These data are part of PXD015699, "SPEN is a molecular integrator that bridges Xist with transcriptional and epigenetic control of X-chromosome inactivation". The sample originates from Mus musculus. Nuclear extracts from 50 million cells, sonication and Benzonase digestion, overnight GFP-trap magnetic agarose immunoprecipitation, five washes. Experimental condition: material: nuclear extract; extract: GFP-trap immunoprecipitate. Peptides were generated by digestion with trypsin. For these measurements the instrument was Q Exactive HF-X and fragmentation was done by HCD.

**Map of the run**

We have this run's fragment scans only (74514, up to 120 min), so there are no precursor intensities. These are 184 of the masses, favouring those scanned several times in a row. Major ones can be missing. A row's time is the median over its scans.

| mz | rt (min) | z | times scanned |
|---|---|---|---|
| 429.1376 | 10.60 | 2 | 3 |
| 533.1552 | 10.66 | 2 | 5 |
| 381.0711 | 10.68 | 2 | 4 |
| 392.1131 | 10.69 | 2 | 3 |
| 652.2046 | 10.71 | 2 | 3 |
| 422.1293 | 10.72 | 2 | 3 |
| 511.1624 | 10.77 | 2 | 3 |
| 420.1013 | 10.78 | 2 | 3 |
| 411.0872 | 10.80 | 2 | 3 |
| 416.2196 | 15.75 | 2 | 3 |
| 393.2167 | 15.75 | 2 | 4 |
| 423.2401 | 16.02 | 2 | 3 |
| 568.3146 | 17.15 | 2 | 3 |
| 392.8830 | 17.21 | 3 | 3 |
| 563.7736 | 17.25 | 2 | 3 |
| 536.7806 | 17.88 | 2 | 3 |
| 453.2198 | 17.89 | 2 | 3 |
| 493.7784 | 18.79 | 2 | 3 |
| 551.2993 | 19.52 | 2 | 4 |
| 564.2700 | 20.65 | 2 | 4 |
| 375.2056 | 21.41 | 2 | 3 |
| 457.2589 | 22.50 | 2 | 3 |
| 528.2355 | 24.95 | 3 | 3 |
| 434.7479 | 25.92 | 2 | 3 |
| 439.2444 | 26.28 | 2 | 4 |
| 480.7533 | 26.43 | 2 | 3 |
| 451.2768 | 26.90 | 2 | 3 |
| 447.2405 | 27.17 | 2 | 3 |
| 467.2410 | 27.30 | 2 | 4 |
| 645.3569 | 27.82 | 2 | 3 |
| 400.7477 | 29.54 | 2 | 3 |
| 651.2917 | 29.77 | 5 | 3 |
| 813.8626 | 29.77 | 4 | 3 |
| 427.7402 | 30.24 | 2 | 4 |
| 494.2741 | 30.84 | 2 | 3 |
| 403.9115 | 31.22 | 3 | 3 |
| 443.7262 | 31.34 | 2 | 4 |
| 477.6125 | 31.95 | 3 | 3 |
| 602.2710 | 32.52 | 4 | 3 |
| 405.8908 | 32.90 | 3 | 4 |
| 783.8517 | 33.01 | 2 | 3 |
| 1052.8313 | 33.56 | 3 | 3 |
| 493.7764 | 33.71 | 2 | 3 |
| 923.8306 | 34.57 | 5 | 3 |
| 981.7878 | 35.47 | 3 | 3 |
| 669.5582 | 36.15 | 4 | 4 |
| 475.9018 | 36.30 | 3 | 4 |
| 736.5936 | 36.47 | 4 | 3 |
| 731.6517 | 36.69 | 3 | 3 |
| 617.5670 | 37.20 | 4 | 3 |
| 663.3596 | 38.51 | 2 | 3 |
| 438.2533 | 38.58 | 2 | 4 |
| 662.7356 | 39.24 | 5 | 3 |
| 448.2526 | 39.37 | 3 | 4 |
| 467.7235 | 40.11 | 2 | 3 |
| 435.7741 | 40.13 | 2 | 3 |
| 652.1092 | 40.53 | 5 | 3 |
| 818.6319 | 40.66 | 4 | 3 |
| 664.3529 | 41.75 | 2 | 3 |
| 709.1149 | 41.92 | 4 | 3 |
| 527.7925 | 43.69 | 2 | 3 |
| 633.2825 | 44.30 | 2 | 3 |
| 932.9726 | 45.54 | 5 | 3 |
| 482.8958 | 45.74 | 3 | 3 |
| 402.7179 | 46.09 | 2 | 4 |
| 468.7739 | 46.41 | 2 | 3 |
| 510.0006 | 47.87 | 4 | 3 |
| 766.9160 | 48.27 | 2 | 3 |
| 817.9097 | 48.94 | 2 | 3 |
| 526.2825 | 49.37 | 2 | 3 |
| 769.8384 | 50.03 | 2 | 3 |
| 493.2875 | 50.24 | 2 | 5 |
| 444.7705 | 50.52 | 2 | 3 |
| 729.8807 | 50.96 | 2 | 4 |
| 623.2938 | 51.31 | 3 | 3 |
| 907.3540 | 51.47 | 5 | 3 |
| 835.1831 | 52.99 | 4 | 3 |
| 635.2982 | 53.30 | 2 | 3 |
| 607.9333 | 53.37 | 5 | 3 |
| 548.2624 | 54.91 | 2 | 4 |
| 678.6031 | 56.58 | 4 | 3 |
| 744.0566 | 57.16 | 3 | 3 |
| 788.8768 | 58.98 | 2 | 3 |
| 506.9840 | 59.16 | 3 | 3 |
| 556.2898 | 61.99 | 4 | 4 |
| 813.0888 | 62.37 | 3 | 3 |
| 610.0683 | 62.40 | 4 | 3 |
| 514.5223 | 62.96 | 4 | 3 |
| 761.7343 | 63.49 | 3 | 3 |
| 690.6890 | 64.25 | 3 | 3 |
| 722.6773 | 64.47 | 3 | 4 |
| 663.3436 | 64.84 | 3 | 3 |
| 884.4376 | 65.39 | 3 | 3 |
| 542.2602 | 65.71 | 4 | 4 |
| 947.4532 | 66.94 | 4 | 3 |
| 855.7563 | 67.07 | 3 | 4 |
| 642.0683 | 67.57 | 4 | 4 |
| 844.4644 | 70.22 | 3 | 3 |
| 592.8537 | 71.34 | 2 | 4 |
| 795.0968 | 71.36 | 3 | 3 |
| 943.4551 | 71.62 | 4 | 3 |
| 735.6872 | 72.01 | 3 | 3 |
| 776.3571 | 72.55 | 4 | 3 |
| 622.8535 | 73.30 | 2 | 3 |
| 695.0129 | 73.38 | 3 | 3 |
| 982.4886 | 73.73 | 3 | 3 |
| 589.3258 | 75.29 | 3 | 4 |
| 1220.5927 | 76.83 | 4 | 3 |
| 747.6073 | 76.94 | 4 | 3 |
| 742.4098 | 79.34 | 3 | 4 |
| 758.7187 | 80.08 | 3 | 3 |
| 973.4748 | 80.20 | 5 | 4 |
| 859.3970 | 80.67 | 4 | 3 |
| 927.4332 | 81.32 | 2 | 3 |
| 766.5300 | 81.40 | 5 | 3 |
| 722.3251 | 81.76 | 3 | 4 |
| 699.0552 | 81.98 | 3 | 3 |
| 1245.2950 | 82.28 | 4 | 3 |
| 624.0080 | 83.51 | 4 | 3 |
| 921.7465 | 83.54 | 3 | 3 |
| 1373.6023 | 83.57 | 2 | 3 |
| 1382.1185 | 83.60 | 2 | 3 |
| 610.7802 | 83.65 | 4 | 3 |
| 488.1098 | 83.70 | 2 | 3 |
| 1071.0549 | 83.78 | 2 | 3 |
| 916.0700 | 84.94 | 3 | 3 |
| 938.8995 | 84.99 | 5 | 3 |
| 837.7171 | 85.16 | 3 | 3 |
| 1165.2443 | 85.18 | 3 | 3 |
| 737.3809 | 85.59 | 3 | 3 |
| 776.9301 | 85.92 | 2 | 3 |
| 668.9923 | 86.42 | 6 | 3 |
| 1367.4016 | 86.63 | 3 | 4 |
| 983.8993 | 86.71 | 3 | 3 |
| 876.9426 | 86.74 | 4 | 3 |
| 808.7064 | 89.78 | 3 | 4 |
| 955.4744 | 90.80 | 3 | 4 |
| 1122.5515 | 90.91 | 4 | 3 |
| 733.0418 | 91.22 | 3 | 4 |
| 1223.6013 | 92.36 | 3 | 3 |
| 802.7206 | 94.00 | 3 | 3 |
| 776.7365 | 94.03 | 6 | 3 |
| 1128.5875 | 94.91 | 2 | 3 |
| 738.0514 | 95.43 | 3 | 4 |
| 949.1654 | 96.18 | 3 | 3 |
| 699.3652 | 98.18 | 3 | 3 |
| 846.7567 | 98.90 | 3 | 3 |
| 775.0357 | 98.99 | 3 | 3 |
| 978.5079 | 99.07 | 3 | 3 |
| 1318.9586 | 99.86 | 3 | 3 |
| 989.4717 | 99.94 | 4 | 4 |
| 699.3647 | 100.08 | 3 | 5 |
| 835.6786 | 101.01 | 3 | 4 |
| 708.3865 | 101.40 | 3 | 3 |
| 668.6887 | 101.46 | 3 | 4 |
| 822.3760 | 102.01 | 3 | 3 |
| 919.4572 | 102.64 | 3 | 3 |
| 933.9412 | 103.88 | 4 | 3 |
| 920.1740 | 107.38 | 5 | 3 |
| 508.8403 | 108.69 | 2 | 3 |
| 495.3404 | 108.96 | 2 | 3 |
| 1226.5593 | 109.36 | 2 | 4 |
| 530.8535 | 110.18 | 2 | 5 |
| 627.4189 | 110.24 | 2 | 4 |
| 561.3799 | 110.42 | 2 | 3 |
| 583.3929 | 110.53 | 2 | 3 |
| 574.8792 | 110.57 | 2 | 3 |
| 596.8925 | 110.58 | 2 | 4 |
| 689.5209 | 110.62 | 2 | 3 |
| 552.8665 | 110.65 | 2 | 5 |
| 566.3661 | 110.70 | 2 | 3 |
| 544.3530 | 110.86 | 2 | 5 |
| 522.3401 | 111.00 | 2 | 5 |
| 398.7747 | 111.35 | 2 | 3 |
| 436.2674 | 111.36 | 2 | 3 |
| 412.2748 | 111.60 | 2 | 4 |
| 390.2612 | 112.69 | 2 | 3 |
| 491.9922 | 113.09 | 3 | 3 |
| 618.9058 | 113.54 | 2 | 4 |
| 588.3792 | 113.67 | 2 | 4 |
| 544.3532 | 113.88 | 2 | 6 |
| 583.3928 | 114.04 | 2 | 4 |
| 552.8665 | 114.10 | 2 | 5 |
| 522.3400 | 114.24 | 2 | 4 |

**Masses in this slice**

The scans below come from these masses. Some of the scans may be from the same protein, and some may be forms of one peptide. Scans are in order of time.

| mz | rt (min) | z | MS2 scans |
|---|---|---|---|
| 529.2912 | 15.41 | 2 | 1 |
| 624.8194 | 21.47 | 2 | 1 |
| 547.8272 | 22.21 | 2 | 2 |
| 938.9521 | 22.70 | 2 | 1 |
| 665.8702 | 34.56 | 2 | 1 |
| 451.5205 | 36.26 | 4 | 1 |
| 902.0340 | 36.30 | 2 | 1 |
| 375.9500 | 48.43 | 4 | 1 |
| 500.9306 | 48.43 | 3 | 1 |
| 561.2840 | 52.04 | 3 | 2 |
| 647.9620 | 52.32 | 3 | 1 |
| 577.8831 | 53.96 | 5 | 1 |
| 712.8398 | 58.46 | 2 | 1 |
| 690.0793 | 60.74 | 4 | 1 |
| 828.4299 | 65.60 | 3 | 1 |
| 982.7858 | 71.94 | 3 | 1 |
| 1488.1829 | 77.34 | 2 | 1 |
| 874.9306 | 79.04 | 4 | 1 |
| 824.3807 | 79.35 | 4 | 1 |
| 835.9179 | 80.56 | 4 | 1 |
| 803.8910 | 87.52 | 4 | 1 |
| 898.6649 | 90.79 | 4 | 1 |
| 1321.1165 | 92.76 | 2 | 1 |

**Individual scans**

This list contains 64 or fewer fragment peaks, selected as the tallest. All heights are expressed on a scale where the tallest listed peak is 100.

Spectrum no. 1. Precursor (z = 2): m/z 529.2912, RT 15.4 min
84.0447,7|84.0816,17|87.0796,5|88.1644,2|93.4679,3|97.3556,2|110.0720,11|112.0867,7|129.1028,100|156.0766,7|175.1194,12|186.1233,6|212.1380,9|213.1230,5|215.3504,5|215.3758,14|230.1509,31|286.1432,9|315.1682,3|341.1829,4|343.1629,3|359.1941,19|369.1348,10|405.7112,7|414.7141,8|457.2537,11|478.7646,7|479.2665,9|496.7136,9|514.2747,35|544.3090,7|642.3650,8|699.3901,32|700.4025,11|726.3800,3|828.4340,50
Peptide call: TKEGKGPNAR, high
Peak labels:
175.1194 y1
457.2537 y4
514.2747 y5
642.3650 y6
699.3901 y7
828.4340 y8
414.7141 y8++
478.7646 y9++
230.1509 b2
359.1941 b3
544.3090 b5
405.7112 y8-H2O++
212.1380 b2-H2O
213.1230 b2-NH3
341.1829 b3-H2O
186.1233 int(GK)
315.1682 int(KEG)
84.0447 imm. E-H2O
84.0816 imm. K-NH3
112.0867 imm. R-NH3

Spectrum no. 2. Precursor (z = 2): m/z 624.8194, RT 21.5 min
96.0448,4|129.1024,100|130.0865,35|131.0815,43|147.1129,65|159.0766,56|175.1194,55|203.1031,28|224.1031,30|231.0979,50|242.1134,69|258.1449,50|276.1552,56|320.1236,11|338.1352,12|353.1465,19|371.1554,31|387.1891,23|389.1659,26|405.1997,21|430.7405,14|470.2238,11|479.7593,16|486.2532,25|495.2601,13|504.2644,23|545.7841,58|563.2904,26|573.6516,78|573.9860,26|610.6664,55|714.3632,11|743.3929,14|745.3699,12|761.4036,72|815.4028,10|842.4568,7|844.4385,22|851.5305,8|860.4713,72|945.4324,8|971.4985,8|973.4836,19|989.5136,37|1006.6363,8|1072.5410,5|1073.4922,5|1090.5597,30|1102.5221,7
Peptide call: GTTEVEKVEEK, high
Peak labels:
147.1129 y1
276.1552 y2
405.1997 y3
504.2644 y4
761.4036 y6
860.4713 y7
430.7405 y7++
989.5136 y8
495.2601 y8++
1090.5597 y9
545.7841 y9++
159.0766 b2
389.1659 b4
745.3699 b7
844.4385 b8
973.4836 b9
1102.5221 b10
129.1024 y1-H2O
130.0865 y1-NH3
258.1449 y2-H2O
387.1891 y3-H2O
486.2532 y4-H2O
743.3929 y6-H2O
842.4568 y7-H2O
971.4985 y8-H2O
1072.5410 y9-H2O
242.1134 b3-H2O
371.1554 b4-H2O
470.2238 b5-H2O
131.0815 a2
203.1031 int(TT)
231.0979 int(TE)

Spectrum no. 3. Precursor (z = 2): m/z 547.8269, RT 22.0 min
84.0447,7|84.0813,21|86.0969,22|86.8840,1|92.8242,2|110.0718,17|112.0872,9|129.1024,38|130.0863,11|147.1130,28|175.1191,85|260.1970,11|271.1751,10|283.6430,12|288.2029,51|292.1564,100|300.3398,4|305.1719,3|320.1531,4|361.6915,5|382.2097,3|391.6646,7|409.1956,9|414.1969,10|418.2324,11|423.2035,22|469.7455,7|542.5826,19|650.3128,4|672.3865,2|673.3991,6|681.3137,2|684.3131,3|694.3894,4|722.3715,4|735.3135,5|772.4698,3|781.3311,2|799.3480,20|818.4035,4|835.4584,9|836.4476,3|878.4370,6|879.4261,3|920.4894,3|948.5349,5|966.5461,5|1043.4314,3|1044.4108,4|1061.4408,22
Peptide call: KGHVHYLIK, high
Peak labels:
147.1130 y1
260.1970 y2
673.3991 y5
772.4698 y6
966.5461 y8
722.3715 b6
361.6915 b6++
835.4584 b7
418.2324 b7++
948.5349 b8
129.1024 y1-H2O
130.0863 y1-NH3
305.1719 b3-H2O
84.0813 imm. K-NH3
86.0969 imm. L/I
110.0718 imm. H

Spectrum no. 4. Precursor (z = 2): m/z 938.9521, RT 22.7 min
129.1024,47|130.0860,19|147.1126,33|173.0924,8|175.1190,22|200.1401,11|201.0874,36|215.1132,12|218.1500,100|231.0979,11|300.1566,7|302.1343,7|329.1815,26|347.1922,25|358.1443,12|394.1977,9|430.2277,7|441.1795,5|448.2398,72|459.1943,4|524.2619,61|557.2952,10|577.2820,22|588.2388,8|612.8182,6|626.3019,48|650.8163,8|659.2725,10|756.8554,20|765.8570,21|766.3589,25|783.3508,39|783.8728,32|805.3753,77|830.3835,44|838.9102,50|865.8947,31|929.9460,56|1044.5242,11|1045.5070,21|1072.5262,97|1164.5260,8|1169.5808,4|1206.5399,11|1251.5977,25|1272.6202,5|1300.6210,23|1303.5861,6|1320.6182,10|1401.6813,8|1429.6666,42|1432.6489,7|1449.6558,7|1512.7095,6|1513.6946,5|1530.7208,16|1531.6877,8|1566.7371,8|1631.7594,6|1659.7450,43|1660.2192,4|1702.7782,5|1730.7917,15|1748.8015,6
Peptide call: AEVKERTEEPMETEAK, high
Peak labels:
147.1126 y1
218.1500 y2
347.1922 y3
448.2398 y4
577.2820 y5
805.3753 y7
1320.6182 y11
1449.6558 y12
838.9102 y14++
201.0874 b2
300.1566 b3
557.2952 b5
1072.5262 b9
1169.5808 b10
1300.6210 b11
650.8163 b11++
1429.6666 b12
1530.7208 b13
765.8570 b13++
1659.7450 b14
830.3835 b14++
1730.7917 b15
865.8947 b15++
129.1024 y1-H2O
130.0860 y1-NH3
200.1401 y2-H2O
329.1815 y3-H2O
430.2277 y4-H2O
459.1943 y8-NH3++
1303.5861 y11-NH3
1512.7095 b13-H2O
1513.6946 b13-NH3
756.8554 b13-H2O++
173.0924 a2
1272.6202 a11
1631.7594 a14
929.9460 prec-H2O++
231.0979 int(TE)
302.1343 int(TEA)
358.1443 int(EPM)
659.2725 int(PMETEA)
766.3589 b13++ 13C

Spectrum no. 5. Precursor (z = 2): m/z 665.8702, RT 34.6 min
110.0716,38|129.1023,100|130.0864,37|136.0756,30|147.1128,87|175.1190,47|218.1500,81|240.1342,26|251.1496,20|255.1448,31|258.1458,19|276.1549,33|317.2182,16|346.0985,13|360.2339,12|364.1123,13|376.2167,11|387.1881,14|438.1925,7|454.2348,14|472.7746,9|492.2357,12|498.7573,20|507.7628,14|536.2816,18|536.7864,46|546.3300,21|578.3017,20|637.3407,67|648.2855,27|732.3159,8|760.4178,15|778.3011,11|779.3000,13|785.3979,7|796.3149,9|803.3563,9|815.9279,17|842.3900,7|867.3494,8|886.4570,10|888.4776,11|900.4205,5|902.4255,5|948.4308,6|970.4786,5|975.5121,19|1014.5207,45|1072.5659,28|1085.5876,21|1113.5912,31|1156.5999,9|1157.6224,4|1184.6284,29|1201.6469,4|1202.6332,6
Peptide call: ASVEERITQVAK, high
Peak labels:
147.1128 y1
218.1500 y2
317.2182 y3
546.3300 y5
472.7746 y8++
258.1458 b3
387.1881 b4
886.4570 b8
1014.5207 b9
507.7628 b9++
1113.5912 b10
1184.6284 b11
129.1023 y1-H2O
130.0864 y1-NH3
240.1342 b3-H2O
498.7573 b9-H2O++
1085.5876 a10

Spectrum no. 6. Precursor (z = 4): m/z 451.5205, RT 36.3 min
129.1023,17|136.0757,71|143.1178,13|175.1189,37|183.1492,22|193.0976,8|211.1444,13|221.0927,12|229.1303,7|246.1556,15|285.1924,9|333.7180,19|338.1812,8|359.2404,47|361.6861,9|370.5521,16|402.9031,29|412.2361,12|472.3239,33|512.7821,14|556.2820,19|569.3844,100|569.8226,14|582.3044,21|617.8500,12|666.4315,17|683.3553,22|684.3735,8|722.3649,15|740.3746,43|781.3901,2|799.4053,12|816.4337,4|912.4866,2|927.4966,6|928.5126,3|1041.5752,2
Peptide call: GLRNDKDKPLPPLLAR, high
Peak labels:
175.1189 y1
246.1556 y2
359.2404 y3
472.3239 y4
569.3844 y5
285.1924 y5++
666.4315 y6
333.7180 y6++
556.2820 b5
684.3735 b6
799.4053 b7
927.4966 b8
512.7821 b9++
617.8500 b11++
412.2361 b11+++
229.1303 y2-NH3
781.3901 b7-H2O
143.1178 a2
183.1492 int(PL-CO)
211.1444 int(PL)

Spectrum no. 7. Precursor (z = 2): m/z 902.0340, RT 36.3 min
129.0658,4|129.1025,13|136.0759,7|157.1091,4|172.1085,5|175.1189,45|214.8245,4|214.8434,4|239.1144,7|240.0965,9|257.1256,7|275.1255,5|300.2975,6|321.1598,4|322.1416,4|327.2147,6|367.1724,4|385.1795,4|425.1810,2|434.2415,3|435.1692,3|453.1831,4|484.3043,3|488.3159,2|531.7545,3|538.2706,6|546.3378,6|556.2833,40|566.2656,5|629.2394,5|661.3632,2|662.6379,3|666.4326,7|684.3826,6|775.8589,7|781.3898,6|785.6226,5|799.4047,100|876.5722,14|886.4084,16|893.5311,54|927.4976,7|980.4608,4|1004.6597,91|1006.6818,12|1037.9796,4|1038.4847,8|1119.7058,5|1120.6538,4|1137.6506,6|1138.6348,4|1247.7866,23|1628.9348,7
Same neutral mass as scan 6, at another charge and at about the same time. The peaks in common include that scan's b5, b6, b7, b8, y1 and y6.
Peptide call: GLRNDKDKPLPPLLAR, fairly high
Peak labels:
175.1189 y1
666.4326 y6
876.5722 y8
1004.6597 y9
1119.7058 y10
1247.7866 y11
327.2147 b3
556.2833 b5
684.3826 b6
799.4047 b7
927.4976 b8
1137.6506 b10
1628.9348 b15
157.1091 y1-H2O
538.2706 b5-H2O
781.3898 b7-H2O
893.5311 prec-NH3++

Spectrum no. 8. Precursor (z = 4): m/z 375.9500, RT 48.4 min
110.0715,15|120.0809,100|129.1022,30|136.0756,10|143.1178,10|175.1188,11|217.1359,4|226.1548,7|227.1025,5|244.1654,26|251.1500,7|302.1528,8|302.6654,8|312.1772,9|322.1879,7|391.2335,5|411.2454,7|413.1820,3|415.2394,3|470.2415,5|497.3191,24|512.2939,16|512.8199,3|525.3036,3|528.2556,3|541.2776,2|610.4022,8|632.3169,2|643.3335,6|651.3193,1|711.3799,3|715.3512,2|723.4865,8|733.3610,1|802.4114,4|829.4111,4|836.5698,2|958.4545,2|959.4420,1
Peptide call: FGIKPEWMTVHR, high
Peak labels:
175.1188 y1
312.1772 y2
411.2454 y3
512.2939 y4
643.3335 y5
829.4111 y6
958.4545 y7
528.2556 y8++
226.1548 int(KP)
227.1025 int(PE)
413.1820 int(PEW)
541.2776 int(KPEW)
110.0715 imm. H
120.0809 imm. F
Looks chimeric with: ALHFYTFPK (3+, m/z 375.20): y2 244.1654, b3 322.1879, y3 391.2335, b5 632.3169, b6 733.3610, y6 802.4114

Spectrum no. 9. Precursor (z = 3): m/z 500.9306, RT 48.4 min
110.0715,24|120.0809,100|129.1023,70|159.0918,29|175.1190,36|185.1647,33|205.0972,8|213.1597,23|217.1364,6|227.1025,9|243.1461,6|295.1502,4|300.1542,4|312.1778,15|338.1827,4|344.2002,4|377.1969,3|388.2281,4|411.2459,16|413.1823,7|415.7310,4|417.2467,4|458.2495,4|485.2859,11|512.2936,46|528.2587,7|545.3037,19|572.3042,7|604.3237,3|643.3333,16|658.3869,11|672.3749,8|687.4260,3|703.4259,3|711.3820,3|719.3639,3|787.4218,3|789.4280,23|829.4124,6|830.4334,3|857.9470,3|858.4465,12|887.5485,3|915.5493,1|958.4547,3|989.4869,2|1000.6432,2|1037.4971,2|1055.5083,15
Same neutral mass as scan 8, at another charge and at about the same time. The peaks in common include scan 8's y1, y2, y3, y4, y5, y6, y7 and y8++.
Peptide call: FGIKPEWMTVHR, high
Peak labels:
175.1190 y1
312.1778 y2
411.2459 y3
512.2936 y4
643.3333 y5
829.4124 y6
958.4547 y7
1055.5083 y8
528.2587 y8++
205.0972 b2
672.3749 b6
858.4465 b7
989.4869 b8
295.1502 y2-NH3
1037.4971 y8-H2O
227.1025 int(PE)
338.1827 int(TVH)
413.1823 int(PEW)
110.0715 imm. H
120.0809 imm. F
159.0918 imm. W

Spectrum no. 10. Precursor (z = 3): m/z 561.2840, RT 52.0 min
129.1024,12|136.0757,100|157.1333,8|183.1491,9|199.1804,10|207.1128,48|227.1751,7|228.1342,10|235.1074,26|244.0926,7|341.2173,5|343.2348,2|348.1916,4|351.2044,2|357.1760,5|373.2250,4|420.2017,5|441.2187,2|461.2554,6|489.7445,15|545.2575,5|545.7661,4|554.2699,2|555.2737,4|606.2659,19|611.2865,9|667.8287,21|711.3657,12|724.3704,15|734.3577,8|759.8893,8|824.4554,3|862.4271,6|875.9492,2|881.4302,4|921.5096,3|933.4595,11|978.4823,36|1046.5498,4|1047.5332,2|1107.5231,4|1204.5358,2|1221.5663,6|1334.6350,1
Peptide call: YAILNEPFKGEMNR, high
Peak labels:
420.2017 y3
606.2659 y5
734.3577 y6
881.4302 y7
441.2187 y7++
978.4823 y8
489.7445 y8++
1107.5231 y9
554.2699 y9++
1221.5663 y10
611.2865 y10++
667.8287 y11++
724.3704 y12++
759.8893 y13++
235.1074 b2
348.1916 b3
545.2575 y9-H2O++
1204.5358 y10-NH3
207.1128 a2
555.2737 prec-H2O+++
199.1804 int(IL-CO)
227.1751 int(IL)
228.1342 int(LN)
244.0926 int(NE)
341.2173 int(ILN)
357.1760 int(LNE)
373.2250 int(PFK)
136.0757 imm. Y

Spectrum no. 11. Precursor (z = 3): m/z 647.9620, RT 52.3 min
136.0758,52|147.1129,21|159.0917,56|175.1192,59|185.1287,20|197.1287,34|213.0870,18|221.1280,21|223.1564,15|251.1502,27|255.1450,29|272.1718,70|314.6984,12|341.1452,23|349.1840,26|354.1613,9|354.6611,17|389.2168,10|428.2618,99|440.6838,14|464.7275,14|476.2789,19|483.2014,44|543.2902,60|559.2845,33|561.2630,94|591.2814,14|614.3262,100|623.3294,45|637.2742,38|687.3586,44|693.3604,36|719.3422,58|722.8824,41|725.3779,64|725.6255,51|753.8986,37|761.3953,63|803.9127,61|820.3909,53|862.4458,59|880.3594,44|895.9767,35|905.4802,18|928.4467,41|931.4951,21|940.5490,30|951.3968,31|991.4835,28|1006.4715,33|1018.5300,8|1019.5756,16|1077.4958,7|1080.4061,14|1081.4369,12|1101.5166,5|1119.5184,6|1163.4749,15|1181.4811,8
Peptide call: HLCEPGADGAETFADGVPR, high
Peak labels:
175.1192 y1
272.1718 y2
428.2618 y4
543.2902 y5
614.3262 y6
761.3953 y7
862.4458 y8
991.4835 y9
251.1502 b2
354.1613 b3
483.2014 b4
637.2742 b6
354.6611 b7++
880.3594 b9
440.6838 b9++
951.3968 b10
1181.4811 b12
255.1450 y2-NH3
1163.4749 b12-H2O
223.1564 a2
197.1287 int(VP)
341.1452 int(PGAD)

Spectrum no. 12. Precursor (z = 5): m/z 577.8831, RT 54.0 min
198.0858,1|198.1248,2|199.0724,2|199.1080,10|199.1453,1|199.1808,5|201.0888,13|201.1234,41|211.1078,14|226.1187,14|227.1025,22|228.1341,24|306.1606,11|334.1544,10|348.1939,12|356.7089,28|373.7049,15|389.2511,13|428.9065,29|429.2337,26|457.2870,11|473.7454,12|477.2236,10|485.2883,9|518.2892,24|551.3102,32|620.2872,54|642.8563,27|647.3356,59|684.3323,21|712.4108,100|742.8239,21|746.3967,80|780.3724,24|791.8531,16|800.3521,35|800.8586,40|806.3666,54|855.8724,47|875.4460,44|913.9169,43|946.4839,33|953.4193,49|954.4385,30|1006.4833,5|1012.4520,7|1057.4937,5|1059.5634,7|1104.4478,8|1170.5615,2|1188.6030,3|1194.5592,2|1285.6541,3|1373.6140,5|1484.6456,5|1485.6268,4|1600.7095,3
Peptide call: VQEFEHVNGRWSMPELAEVEENKK, fairly high
Peak labels:
389.2511 y3
518.2892 y4
647.3356 y5
746.3967 y6
373.7049 y6++
875.4460 y7
946.4839 y8
473.7454 y8++
1059.5634 y9
1188.6030 y10
1285.6541 y11
429.2337 y11+++
228.1341 b2
1600.7095 b13
800.8586 b13++
913.9169 b15++
211.1078 b2-NH3
791.8531 b13-H2O++

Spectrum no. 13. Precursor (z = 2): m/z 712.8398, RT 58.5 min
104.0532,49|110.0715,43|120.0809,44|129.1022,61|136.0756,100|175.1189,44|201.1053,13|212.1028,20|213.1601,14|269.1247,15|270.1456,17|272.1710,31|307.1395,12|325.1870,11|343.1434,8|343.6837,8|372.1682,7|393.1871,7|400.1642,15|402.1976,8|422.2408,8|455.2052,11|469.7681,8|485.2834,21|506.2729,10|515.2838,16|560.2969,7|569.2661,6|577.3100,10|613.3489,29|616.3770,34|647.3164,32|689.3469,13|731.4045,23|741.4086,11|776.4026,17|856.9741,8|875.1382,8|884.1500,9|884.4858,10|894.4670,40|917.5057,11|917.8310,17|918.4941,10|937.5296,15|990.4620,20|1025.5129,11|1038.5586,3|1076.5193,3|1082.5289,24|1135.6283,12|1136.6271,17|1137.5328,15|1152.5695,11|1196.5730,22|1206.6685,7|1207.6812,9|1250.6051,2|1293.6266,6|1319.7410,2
Peptide call: MPNGMYDGSALIR, high
Peak labels:
175.1189 y1
616.3770 y6
731.4045 y7
894.4670 y8
1025.5129 y9
1082.5289 y10
1196.5730 y11
1293.6266 y12
647.3164 y12++
343.1434 b3
400.1642 b4
201.1053 a2
372.1682 a4
269.1247 int(PNG)
104.0532 imm. M
136.0756 imm. Y
Looks chimeric with: AGPPVPASHIAPTPVQPPMIR (3+, m/z 711.73): b5 422.2408, y5 613.3489, y6 741.4086, y8 937.5296, y10 1135.6283, y11 1206.6685

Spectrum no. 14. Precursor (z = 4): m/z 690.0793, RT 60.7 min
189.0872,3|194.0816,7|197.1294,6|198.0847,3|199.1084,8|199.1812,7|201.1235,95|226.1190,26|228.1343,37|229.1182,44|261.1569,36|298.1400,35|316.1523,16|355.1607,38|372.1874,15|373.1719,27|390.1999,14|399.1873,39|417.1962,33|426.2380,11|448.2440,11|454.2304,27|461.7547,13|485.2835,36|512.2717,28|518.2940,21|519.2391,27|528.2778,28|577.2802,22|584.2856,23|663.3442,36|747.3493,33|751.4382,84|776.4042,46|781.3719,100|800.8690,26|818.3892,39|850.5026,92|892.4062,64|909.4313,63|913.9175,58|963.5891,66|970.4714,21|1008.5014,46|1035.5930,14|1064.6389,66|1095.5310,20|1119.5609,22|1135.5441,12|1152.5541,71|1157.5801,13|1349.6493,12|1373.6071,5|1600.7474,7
Compared with scan 12, this peptide measures about 128.09 Da lighter. Shared peaks include scan 12's b2, b13++ and b15++. Shifted by that mass: scan 12's y3 to 261.1569 (y2 here), y4 to 390.1999 (y3 here), y5 to 519.2391 (y4 here), y7 to 747.3493 (y6 here), y8 to 818.3892 (y7 here).
Peptide call: VQEFEHVNGRWSMPELAEVEENK, fairly high
Peak labels:
261.1569 y2
390.1999 y3
519.2391 y4
747.3493 y6
818.3892 y7
1157.5801 y10
781.3719 y13++
228.1343 b2
1600.7474 b13
800.8690 b13++
913.9175 b15++
970.4714 b16++
372.1874 y3-H2O
373.1719 y3-NH3
Looks chimeric with: DLGSVQGFEDVSK (2+, m/z 690.84): b2 229.1182, y4 448.2440, y5 577.2802, y8 909.4313, y9 1008.5014, y10 1095.5310, y11 1152.5541

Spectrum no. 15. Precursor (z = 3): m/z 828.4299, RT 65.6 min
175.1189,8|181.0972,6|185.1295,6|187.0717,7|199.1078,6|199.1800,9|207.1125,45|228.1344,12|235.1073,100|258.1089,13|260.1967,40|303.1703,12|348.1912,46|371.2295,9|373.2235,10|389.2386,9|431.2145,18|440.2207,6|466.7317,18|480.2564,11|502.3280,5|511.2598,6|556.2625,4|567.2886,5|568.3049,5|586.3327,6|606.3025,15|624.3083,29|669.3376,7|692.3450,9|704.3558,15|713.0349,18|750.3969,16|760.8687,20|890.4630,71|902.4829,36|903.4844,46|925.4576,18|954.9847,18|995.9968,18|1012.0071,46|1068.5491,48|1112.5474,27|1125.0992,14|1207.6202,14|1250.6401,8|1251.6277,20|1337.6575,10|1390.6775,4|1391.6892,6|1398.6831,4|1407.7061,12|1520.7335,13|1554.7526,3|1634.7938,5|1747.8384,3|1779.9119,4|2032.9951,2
Against scan 10, the neutral mass is about 801.44 Da heavier. Recurring here: scan 10's b2 and b3. Shifted by that mass, divided by the ion's charge: that scan's y5 to 1407.7061 (y12 here), y8 to 1779.9119 (y15 here), y8++ to 890.4630 (y15++ here), y9++ to 954.9847 (y16++ here), y10++ to 1012.0071 (y17++ here).
Peptide call: YAILNEPFKGEMNRGNFLEIK, fairly high
Peak labels:
260.1967 y2
389.2386 y3
502.3280 y4
1407.7061 y12
1779.9119 y15
890.4630 y15++
954.9847 y16++
1012.0071 y17++
1068.5491 y18++
1125.0992 y19++
750.3969 y19+++
235.1073 b2
348.1912 b3
704.3558 b6
1112.5474 b19++
371.2295 y3-H2O
1390.6775 y12-NH3
207.1125 a2
185.1295 int(AI)
187.0717 int(GE)
228.1344 int(LN)
373.2235 int(PFK)
1391.6892 y12-NH3 13C

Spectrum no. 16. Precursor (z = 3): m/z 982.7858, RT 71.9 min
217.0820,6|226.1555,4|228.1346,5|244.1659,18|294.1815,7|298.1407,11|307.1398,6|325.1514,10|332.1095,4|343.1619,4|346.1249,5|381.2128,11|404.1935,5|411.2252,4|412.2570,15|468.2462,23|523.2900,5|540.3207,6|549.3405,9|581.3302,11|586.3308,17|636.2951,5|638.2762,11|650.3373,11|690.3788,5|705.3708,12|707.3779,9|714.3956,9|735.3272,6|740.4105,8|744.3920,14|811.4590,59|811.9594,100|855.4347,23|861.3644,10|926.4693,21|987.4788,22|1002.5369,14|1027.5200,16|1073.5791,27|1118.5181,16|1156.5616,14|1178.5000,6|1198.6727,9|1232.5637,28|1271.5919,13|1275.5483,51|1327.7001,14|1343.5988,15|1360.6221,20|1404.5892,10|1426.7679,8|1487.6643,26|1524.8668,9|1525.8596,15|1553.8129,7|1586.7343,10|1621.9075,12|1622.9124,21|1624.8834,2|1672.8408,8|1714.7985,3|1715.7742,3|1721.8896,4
Peptide call: LLDRNQDATEDTDVQNMNEYLSSFK, high
Peak labels:
294.1815 y2
381.2128 y3
468.2462 y4
581.3302 y5
744.3920 y6
987.4788 y8
1118.5181 y9
1232.5637 y10
1360.6221 y11
740.4105 b6
855.4347 b7
926.4693 b8
1027.5200 b9
1156.5616 b10
1271.5919 b11
636.2951 b11++
1487.6643 b13
1586.7343 b14
1714.7985 b15
1343.5988 y11-NH3
735.3272 b13-H2O++
332.1095 int(DTD)
343.1619 int(DVQ)
346.1249 int(TED)

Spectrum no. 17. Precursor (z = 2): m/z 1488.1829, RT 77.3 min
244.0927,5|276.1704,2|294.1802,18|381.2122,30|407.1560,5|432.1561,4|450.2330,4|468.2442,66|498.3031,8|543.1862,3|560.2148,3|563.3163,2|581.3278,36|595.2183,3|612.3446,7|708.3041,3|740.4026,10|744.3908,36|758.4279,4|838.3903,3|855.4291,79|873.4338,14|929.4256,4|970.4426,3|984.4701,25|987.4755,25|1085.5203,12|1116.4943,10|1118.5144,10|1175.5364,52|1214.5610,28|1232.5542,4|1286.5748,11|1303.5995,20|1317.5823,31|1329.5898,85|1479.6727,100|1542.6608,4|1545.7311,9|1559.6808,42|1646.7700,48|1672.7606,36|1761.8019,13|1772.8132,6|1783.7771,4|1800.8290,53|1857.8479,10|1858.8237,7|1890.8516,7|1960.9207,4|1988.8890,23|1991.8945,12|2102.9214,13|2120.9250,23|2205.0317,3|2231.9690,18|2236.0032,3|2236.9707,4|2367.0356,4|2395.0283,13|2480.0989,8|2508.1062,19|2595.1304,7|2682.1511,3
Peptide call: LLDRNQDETEDTELQGMNEYLSSFK, high
Peak labels:
294.1802 y2
381.2122 y3
468.2442 y4
581.3278 y5
744.3908 y6
873.4338 y7
987.4755 y8
1118.5144 y9
1175.5364 y10
1303.5995 y11
1545.7311 y13
1646.7700 y14
1761.8019 y15
1890.8516 y16
1991.8945 y17
2120.9250 y18
1317.5823 y22++
498.3031 b4
612.3446 b5
740.4026 b6
855.4291 b7
984.4701 b8
1085.5203 b9
1214.5610 b10
1329.5898 b11
1559.6808 b13
1672.7606 b14
1800.8290 b15
1857.8479 b16
929.4256 b16++
1988.8890 b17
2102.9214 b18
2231.9690 b19
1116.4943 b19++
2395.0283 b20
2508.1062 b21
2595.1304 b22
276.1704 y2-H2O
450.2330 y4-H2O
563.3163 y5-H2O
970.4426 y8-NH3
1286.5748 y11-NH3
1542.6608 b13-NH3
2367.0356 a20
1479.6727 prec-NH3++
244.0927 int(QD)
407.1560 int(NEY)
432.1561 int(GMNE)

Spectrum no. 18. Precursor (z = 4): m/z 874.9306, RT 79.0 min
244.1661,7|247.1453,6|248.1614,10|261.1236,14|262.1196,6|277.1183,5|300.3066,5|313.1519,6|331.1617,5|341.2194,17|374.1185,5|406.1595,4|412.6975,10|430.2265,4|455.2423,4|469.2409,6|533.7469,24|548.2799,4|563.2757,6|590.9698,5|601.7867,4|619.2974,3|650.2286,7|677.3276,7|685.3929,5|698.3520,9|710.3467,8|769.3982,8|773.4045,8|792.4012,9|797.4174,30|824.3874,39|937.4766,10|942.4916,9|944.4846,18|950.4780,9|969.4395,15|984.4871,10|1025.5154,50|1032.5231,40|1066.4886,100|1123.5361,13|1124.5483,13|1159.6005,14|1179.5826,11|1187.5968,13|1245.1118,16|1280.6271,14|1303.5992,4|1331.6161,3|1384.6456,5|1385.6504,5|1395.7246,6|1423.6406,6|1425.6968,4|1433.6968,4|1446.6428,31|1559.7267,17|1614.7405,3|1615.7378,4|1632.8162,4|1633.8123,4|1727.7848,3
Peptide call: QRFMFNIADGGFTELHSLWQNEERAATVTK, fairly high
Peak labels:
248.1614 y2
773.4045 y13++
1187.5968 y21++
1245.1118 y22++
1280.6271 y23++
563.2757 b4
710.3467 b5
824.3874 b6
412.6975 b6++
937.4766 b7
469.2409 b7++
1123.5361 b9
619.2974 b11++
1384.6456 b12
1614.7405 b14
262.1196 int(GGF)
1124.5483 b9 13C
1385.6504 b12 13C
1615.7378 b14 13C
Looks chimeric with: SERPDLVFEEEDLPYEEEIMR (3+, m/z 875.74): y5 677.3276, b6 698.3520, b7 797.4174, b8 944.4846, y7 969.4395, y8 1066.4886, b11 1331.6161, y11 1423.6406, b12 1446.6428, b13 1559.7267

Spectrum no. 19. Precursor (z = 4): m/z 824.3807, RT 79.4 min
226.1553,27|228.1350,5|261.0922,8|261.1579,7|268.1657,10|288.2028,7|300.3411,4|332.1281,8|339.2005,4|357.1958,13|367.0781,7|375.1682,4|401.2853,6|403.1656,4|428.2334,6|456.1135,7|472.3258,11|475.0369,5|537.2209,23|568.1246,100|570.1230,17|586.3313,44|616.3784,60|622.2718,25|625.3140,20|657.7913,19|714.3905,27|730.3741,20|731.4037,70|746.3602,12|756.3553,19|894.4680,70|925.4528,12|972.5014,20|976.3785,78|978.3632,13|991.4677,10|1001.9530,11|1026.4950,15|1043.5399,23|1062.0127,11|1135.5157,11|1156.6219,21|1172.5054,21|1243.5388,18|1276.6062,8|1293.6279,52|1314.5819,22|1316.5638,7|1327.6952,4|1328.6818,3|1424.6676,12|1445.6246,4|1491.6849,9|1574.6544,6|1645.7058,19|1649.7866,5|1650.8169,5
Peptide call: no reliable match

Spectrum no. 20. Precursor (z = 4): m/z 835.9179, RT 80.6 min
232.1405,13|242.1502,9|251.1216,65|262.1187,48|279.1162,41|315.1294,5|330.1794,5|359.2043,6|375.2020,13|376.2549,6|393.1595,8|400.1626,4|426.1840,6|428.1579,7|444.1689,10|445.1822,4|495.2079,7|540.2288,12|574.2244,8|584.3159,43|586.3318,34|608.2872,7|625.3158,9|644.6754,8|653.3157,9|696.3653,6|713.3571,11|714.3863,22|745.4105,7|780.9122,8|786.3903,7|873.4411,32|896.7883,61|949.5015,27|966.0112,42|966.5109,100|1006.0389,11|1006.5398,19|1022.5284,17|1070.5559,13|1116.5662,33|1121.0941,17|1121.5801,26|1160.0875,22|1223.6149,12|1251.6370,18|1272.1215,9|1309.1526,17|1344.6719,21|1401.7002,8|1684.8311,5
Peptide call: FMFNIADGGFTELHSLWQNEERAATVTKK, fairly high
Peak labels:
376.2549 y3
780.9122 y13++
949.5015 y16++
1006.0389 y17++
1070.5559 y18++
1121.0941 y19++
1251.6370 y22++
1309.1526 y23++
1344.6719 y24++
896.7883 y24+++
279.1162 b2
426.1840 b3
540.2288 b4
653.3157 b5
251.1216 a2
625.3158 a5
262.1187 int(GGF)
375.2020 int(FNI)
393.1595 int(MFN)
1006.5398 y17++ 13C

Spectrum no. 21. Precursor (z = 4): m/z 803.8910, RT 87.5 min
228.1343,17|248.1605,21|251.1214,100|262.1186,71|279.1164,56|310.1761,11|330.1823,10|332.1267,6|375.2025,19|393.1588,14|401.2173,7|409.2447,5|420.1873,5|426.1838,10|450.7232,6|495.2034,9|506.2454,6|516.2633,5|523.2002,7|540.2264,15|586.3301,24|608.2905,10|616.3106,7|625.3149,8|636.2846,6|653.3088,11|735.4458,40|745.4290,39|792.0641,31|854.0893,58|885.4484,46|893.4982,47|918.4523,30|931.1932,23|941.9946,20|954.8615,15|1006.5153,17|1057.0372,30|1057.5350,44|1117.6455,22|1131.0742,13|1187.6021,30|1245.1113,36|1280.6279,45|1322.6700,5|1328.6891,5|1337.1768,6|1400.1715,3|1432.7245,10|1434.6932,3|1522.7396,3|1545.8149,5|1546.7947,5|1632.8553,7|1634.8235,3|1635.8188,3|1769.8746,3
Compared with scan 20, this peptide measures about 128.11 Da lighter. Shared peaks include that scan's b2, b3, b4 and b5. Shifted by that mass, divided by the ion's charge: scan 20's y16++ to 885.4484 (y15++ here), y17++ to 941.9946 (y16++ here), y18++ to 1006.5153 (y17++ here), y19++ to 1057.0372 (y18++ here), y22++ to 1187.6021 (y21++ here).
Peptide call: FMFNIADGGFTELHSLWQNEERAATVTK, high
Peak labels:
248.1605 y2
1432.7245 y12
1545.8149 y13
1632.8553 y14
1769.8746 y15
885.4484 y15++
941.9946 y16++
1006.5153 y17++
1057.0372 y18++
1187.6021 y21++
792.0641 y21+++
1245.1113 y22++
1280.6279 y23++
854.0893 y23+++
1337.1768 y24++
279.1164 b2
426.1838 b3
540.2264 b4
653.3088 b5
523.2002 b4-NH3
636.2846 b5-NH3
251.1214 a2
625.3149 a5
228.1343 int(NI)
262.1186 int(FN)
375.2025 int(FNI)
393.1588 int(MFN)
506.2454 int(MFNI)
1057.5350 y18++ 13C

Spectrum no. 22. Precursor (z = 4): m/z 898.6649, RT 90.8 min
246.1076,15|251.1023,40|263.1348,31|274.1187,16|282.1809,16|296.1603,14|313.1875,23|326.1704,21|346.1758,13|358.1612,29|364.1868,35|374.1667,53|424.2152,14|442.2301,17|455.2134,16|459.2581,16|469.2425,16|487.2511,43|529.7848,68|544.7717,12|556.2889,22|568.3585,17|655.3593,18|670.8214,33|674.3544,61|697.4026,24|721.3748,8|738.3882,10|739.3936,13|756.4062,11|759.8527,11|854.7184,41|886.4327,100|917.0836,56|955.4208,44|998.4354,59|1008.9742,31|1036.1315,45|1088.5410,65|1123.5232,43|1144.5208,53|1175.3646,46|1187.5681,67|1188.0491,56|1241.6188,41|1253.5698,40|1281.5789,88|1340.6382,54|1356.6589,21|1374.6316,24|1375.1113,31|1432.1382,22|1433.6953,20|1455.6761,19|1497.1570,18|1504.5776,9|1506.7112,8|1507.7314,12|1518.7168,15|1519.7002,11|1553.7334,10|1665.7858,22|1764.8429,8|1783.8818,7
Peptide call: SSAQLLEDWGMEDIDHVFSEEDYRTLTNYK, high
Peak labels:
424.2152 y3
263.1348 y4++
739.3936 y6
529.7848 y8++
1518.7168 y12
759.8527 y12++
1665.7858 y13
1764.8429 y14
1008.9742 y16++
1187.5681 y19++
1281.5789 y21++
854.7184 y21+++
1374.6316 y22++
1432.1382 y23++
246.1076 b3
374.1667 b4
487.2511 b5
721.3748 y6-H2O
469.2425 b5-H2O
955.4208 b17-NH3++
459.2581 a5
313.1875 int(AQL)
358.1612 int(LED)
Looks chimeric with: VWGNVVTVEWADPVEEPDPEVMAK (3+, m/z 899.44): b5 556.2889, b6 655.3593, y6 674.3544, b7 756.4062, y8 886.4327, y10 1144.5208, y12 1340.6382, b12 1356.6589

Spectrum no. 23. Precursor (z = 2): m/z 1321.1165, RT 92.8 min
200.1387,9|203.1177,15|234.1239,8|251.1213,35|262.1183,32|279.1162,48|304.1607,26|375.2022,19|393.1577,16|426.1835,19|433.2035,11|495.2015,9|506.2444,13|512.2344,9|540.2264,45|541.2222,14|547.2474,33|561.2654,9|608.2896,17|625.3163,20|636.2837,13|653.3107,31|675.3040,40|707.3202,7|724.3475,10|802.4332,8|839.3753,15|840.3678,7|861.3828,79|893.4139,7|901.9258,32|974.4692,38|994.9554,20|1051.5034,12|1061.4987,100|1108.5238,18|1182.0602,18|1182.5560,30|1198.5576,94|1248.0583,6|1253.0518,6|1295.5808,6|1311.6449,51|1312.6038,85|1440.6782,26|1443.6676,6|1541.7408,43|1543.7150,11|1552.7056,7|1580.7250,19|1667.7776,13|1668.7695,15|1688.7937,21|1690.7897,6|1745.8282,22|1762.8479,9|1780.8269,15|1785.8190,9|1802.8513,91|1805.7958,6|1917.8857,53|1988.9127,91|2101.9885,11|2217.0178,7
Compared with scan 21, this peptide measures about 571.32 Da lighter. Shared peaks include scan 21's b2, b3, b4 and b5. Shifted by that mass, divided by the ion's charge: scan 21's y15 to 1198.5576 (y9 here), y21++ to 901.9258 (y15++ here), y23++ to 994.9554 (y17++ here), y24++ to 1051.5034 (y18++ here).
Peptide call: FMFNIADGGFTELHSLWQNEER, high
Peak labels:
304.1607 y2
433.2035 y3
547.2474 y4
675.3040 y5
861.3828 y6
974.4692 y7
1061.4987 y8
1198.5576 y9
1311.6449 y10
1440.6782 y11
1541.7408 y12
1688.7937 y13
1745.8282 y14
1802.8513 y15
901.9258 y15++
1917.8857 y16
1988.9127 y17
994.9554 y17++
2101.9885 y18
1051.5034 y18++
1108.5238 y19++
1182.0602 y20++
279.1162 b2
426.1835 b3
540.2264 b4
653.3107 b5
724.3475 b6
839.3753 b7
1443.6676 b13
1580.7250 b14
1780.8269 b16
1785.8190 y15-NH3
893.4139 y15-NH3++
636.2837 b5-NH3
707.3202 b6-NH3
251.1213 a2
512.2344 a4
625.3163 a5
1312.6038 prec-NH3++
234.1239 int(FN-CO)
262.1183 int(FN)
375.2022 int(FNI)
393.1577 int(MFN)
506.2444 int(MFNI)
1182.5560 y20++ 13C

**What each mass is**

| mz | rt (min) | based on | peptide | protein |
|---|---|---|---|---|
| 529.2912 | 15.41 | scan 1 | TKEGKGPNAR | Chd4 |
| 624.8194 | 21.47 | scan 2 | GTTEVEKVEEK | Chd4 |
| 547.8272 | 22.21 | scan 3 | KGHVHYLIK | Chd4 |
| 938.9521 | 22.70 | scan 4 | AEVKERTEEPMETEAK | Chd4 |
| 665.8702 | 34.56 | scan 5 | ASVEERITQVAK | Chd4 (or a close relative) |
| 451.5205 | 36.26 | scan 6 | GLRNDKDKPLPPLLAR | Chd4 |
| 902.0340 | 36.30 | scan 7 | GLRNDKDKPLPPLLAR | Chd4 |
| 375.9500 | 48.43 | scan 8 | FGIKPEWMTVHR | a variant or close relative of Chd4 |
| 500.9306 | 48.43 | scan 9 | FGIKPEWMTVHR | a variant or close relative of Chd4 |
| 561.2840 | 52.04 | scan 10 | YAILNEPFKGEMNR | Chd4 |
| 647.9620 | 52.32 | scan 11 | HLCEPGADGAETFADGVPR | Chd4 (or a close relative) |
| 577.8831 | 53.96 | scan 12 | VQEFEHVNGRWSMPELAEVEENKK | Chd4 |
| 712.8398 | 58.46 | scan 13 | MPNGMYDGSALIR | Chd4 |
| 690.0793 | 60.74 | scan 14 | VQEFEHVNGRWSMPELAEVEENK | Chd4 |
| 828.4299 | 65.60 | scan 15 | YAILNEPFKGEMNRGNFLEIK | Chd4 |
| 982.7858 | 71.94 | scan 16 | LLDRNQDATEDTDVQNMNEYLSSFK | a variant or close relative of Chd4 |
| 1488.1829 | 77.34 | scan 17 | LLDRNQDETEDTELQGMNEYLSSFK | Chd4 |
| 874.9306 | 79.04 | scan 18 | QRFMFNIADGGFTELHSLWQNEERAATVTK | Chd4 |
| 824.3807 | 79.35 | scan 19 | unknown | - |
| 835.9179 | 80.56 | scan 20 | FMFNIADGGFTELHSLWQNEERAATVTKK | Chd4 |
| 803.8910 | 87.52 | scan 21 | FMFNIADGGFTELHSLWQNEERAATVTK | Chd4 |
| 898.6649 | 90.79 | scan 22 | SSAQLLEDWGMEDIDHVFSEEDYRTLTNYK | Chd4 |
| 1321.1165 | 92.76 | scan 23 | FMFNIADGGFTELHSLWQNEER | Chd4 |

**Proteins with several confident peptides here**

- Scans 1, 2, 3, 4, 5, 6, 7, 8, 9, 10, 11, 12, 13, 14, 15, 16, 17, 18, 20, 21, 22 and 23: 20 peptides of Chromodomain-helicase-DNA-binding protein 4 (Chd4, Q6PDQ2) or of its close relatives.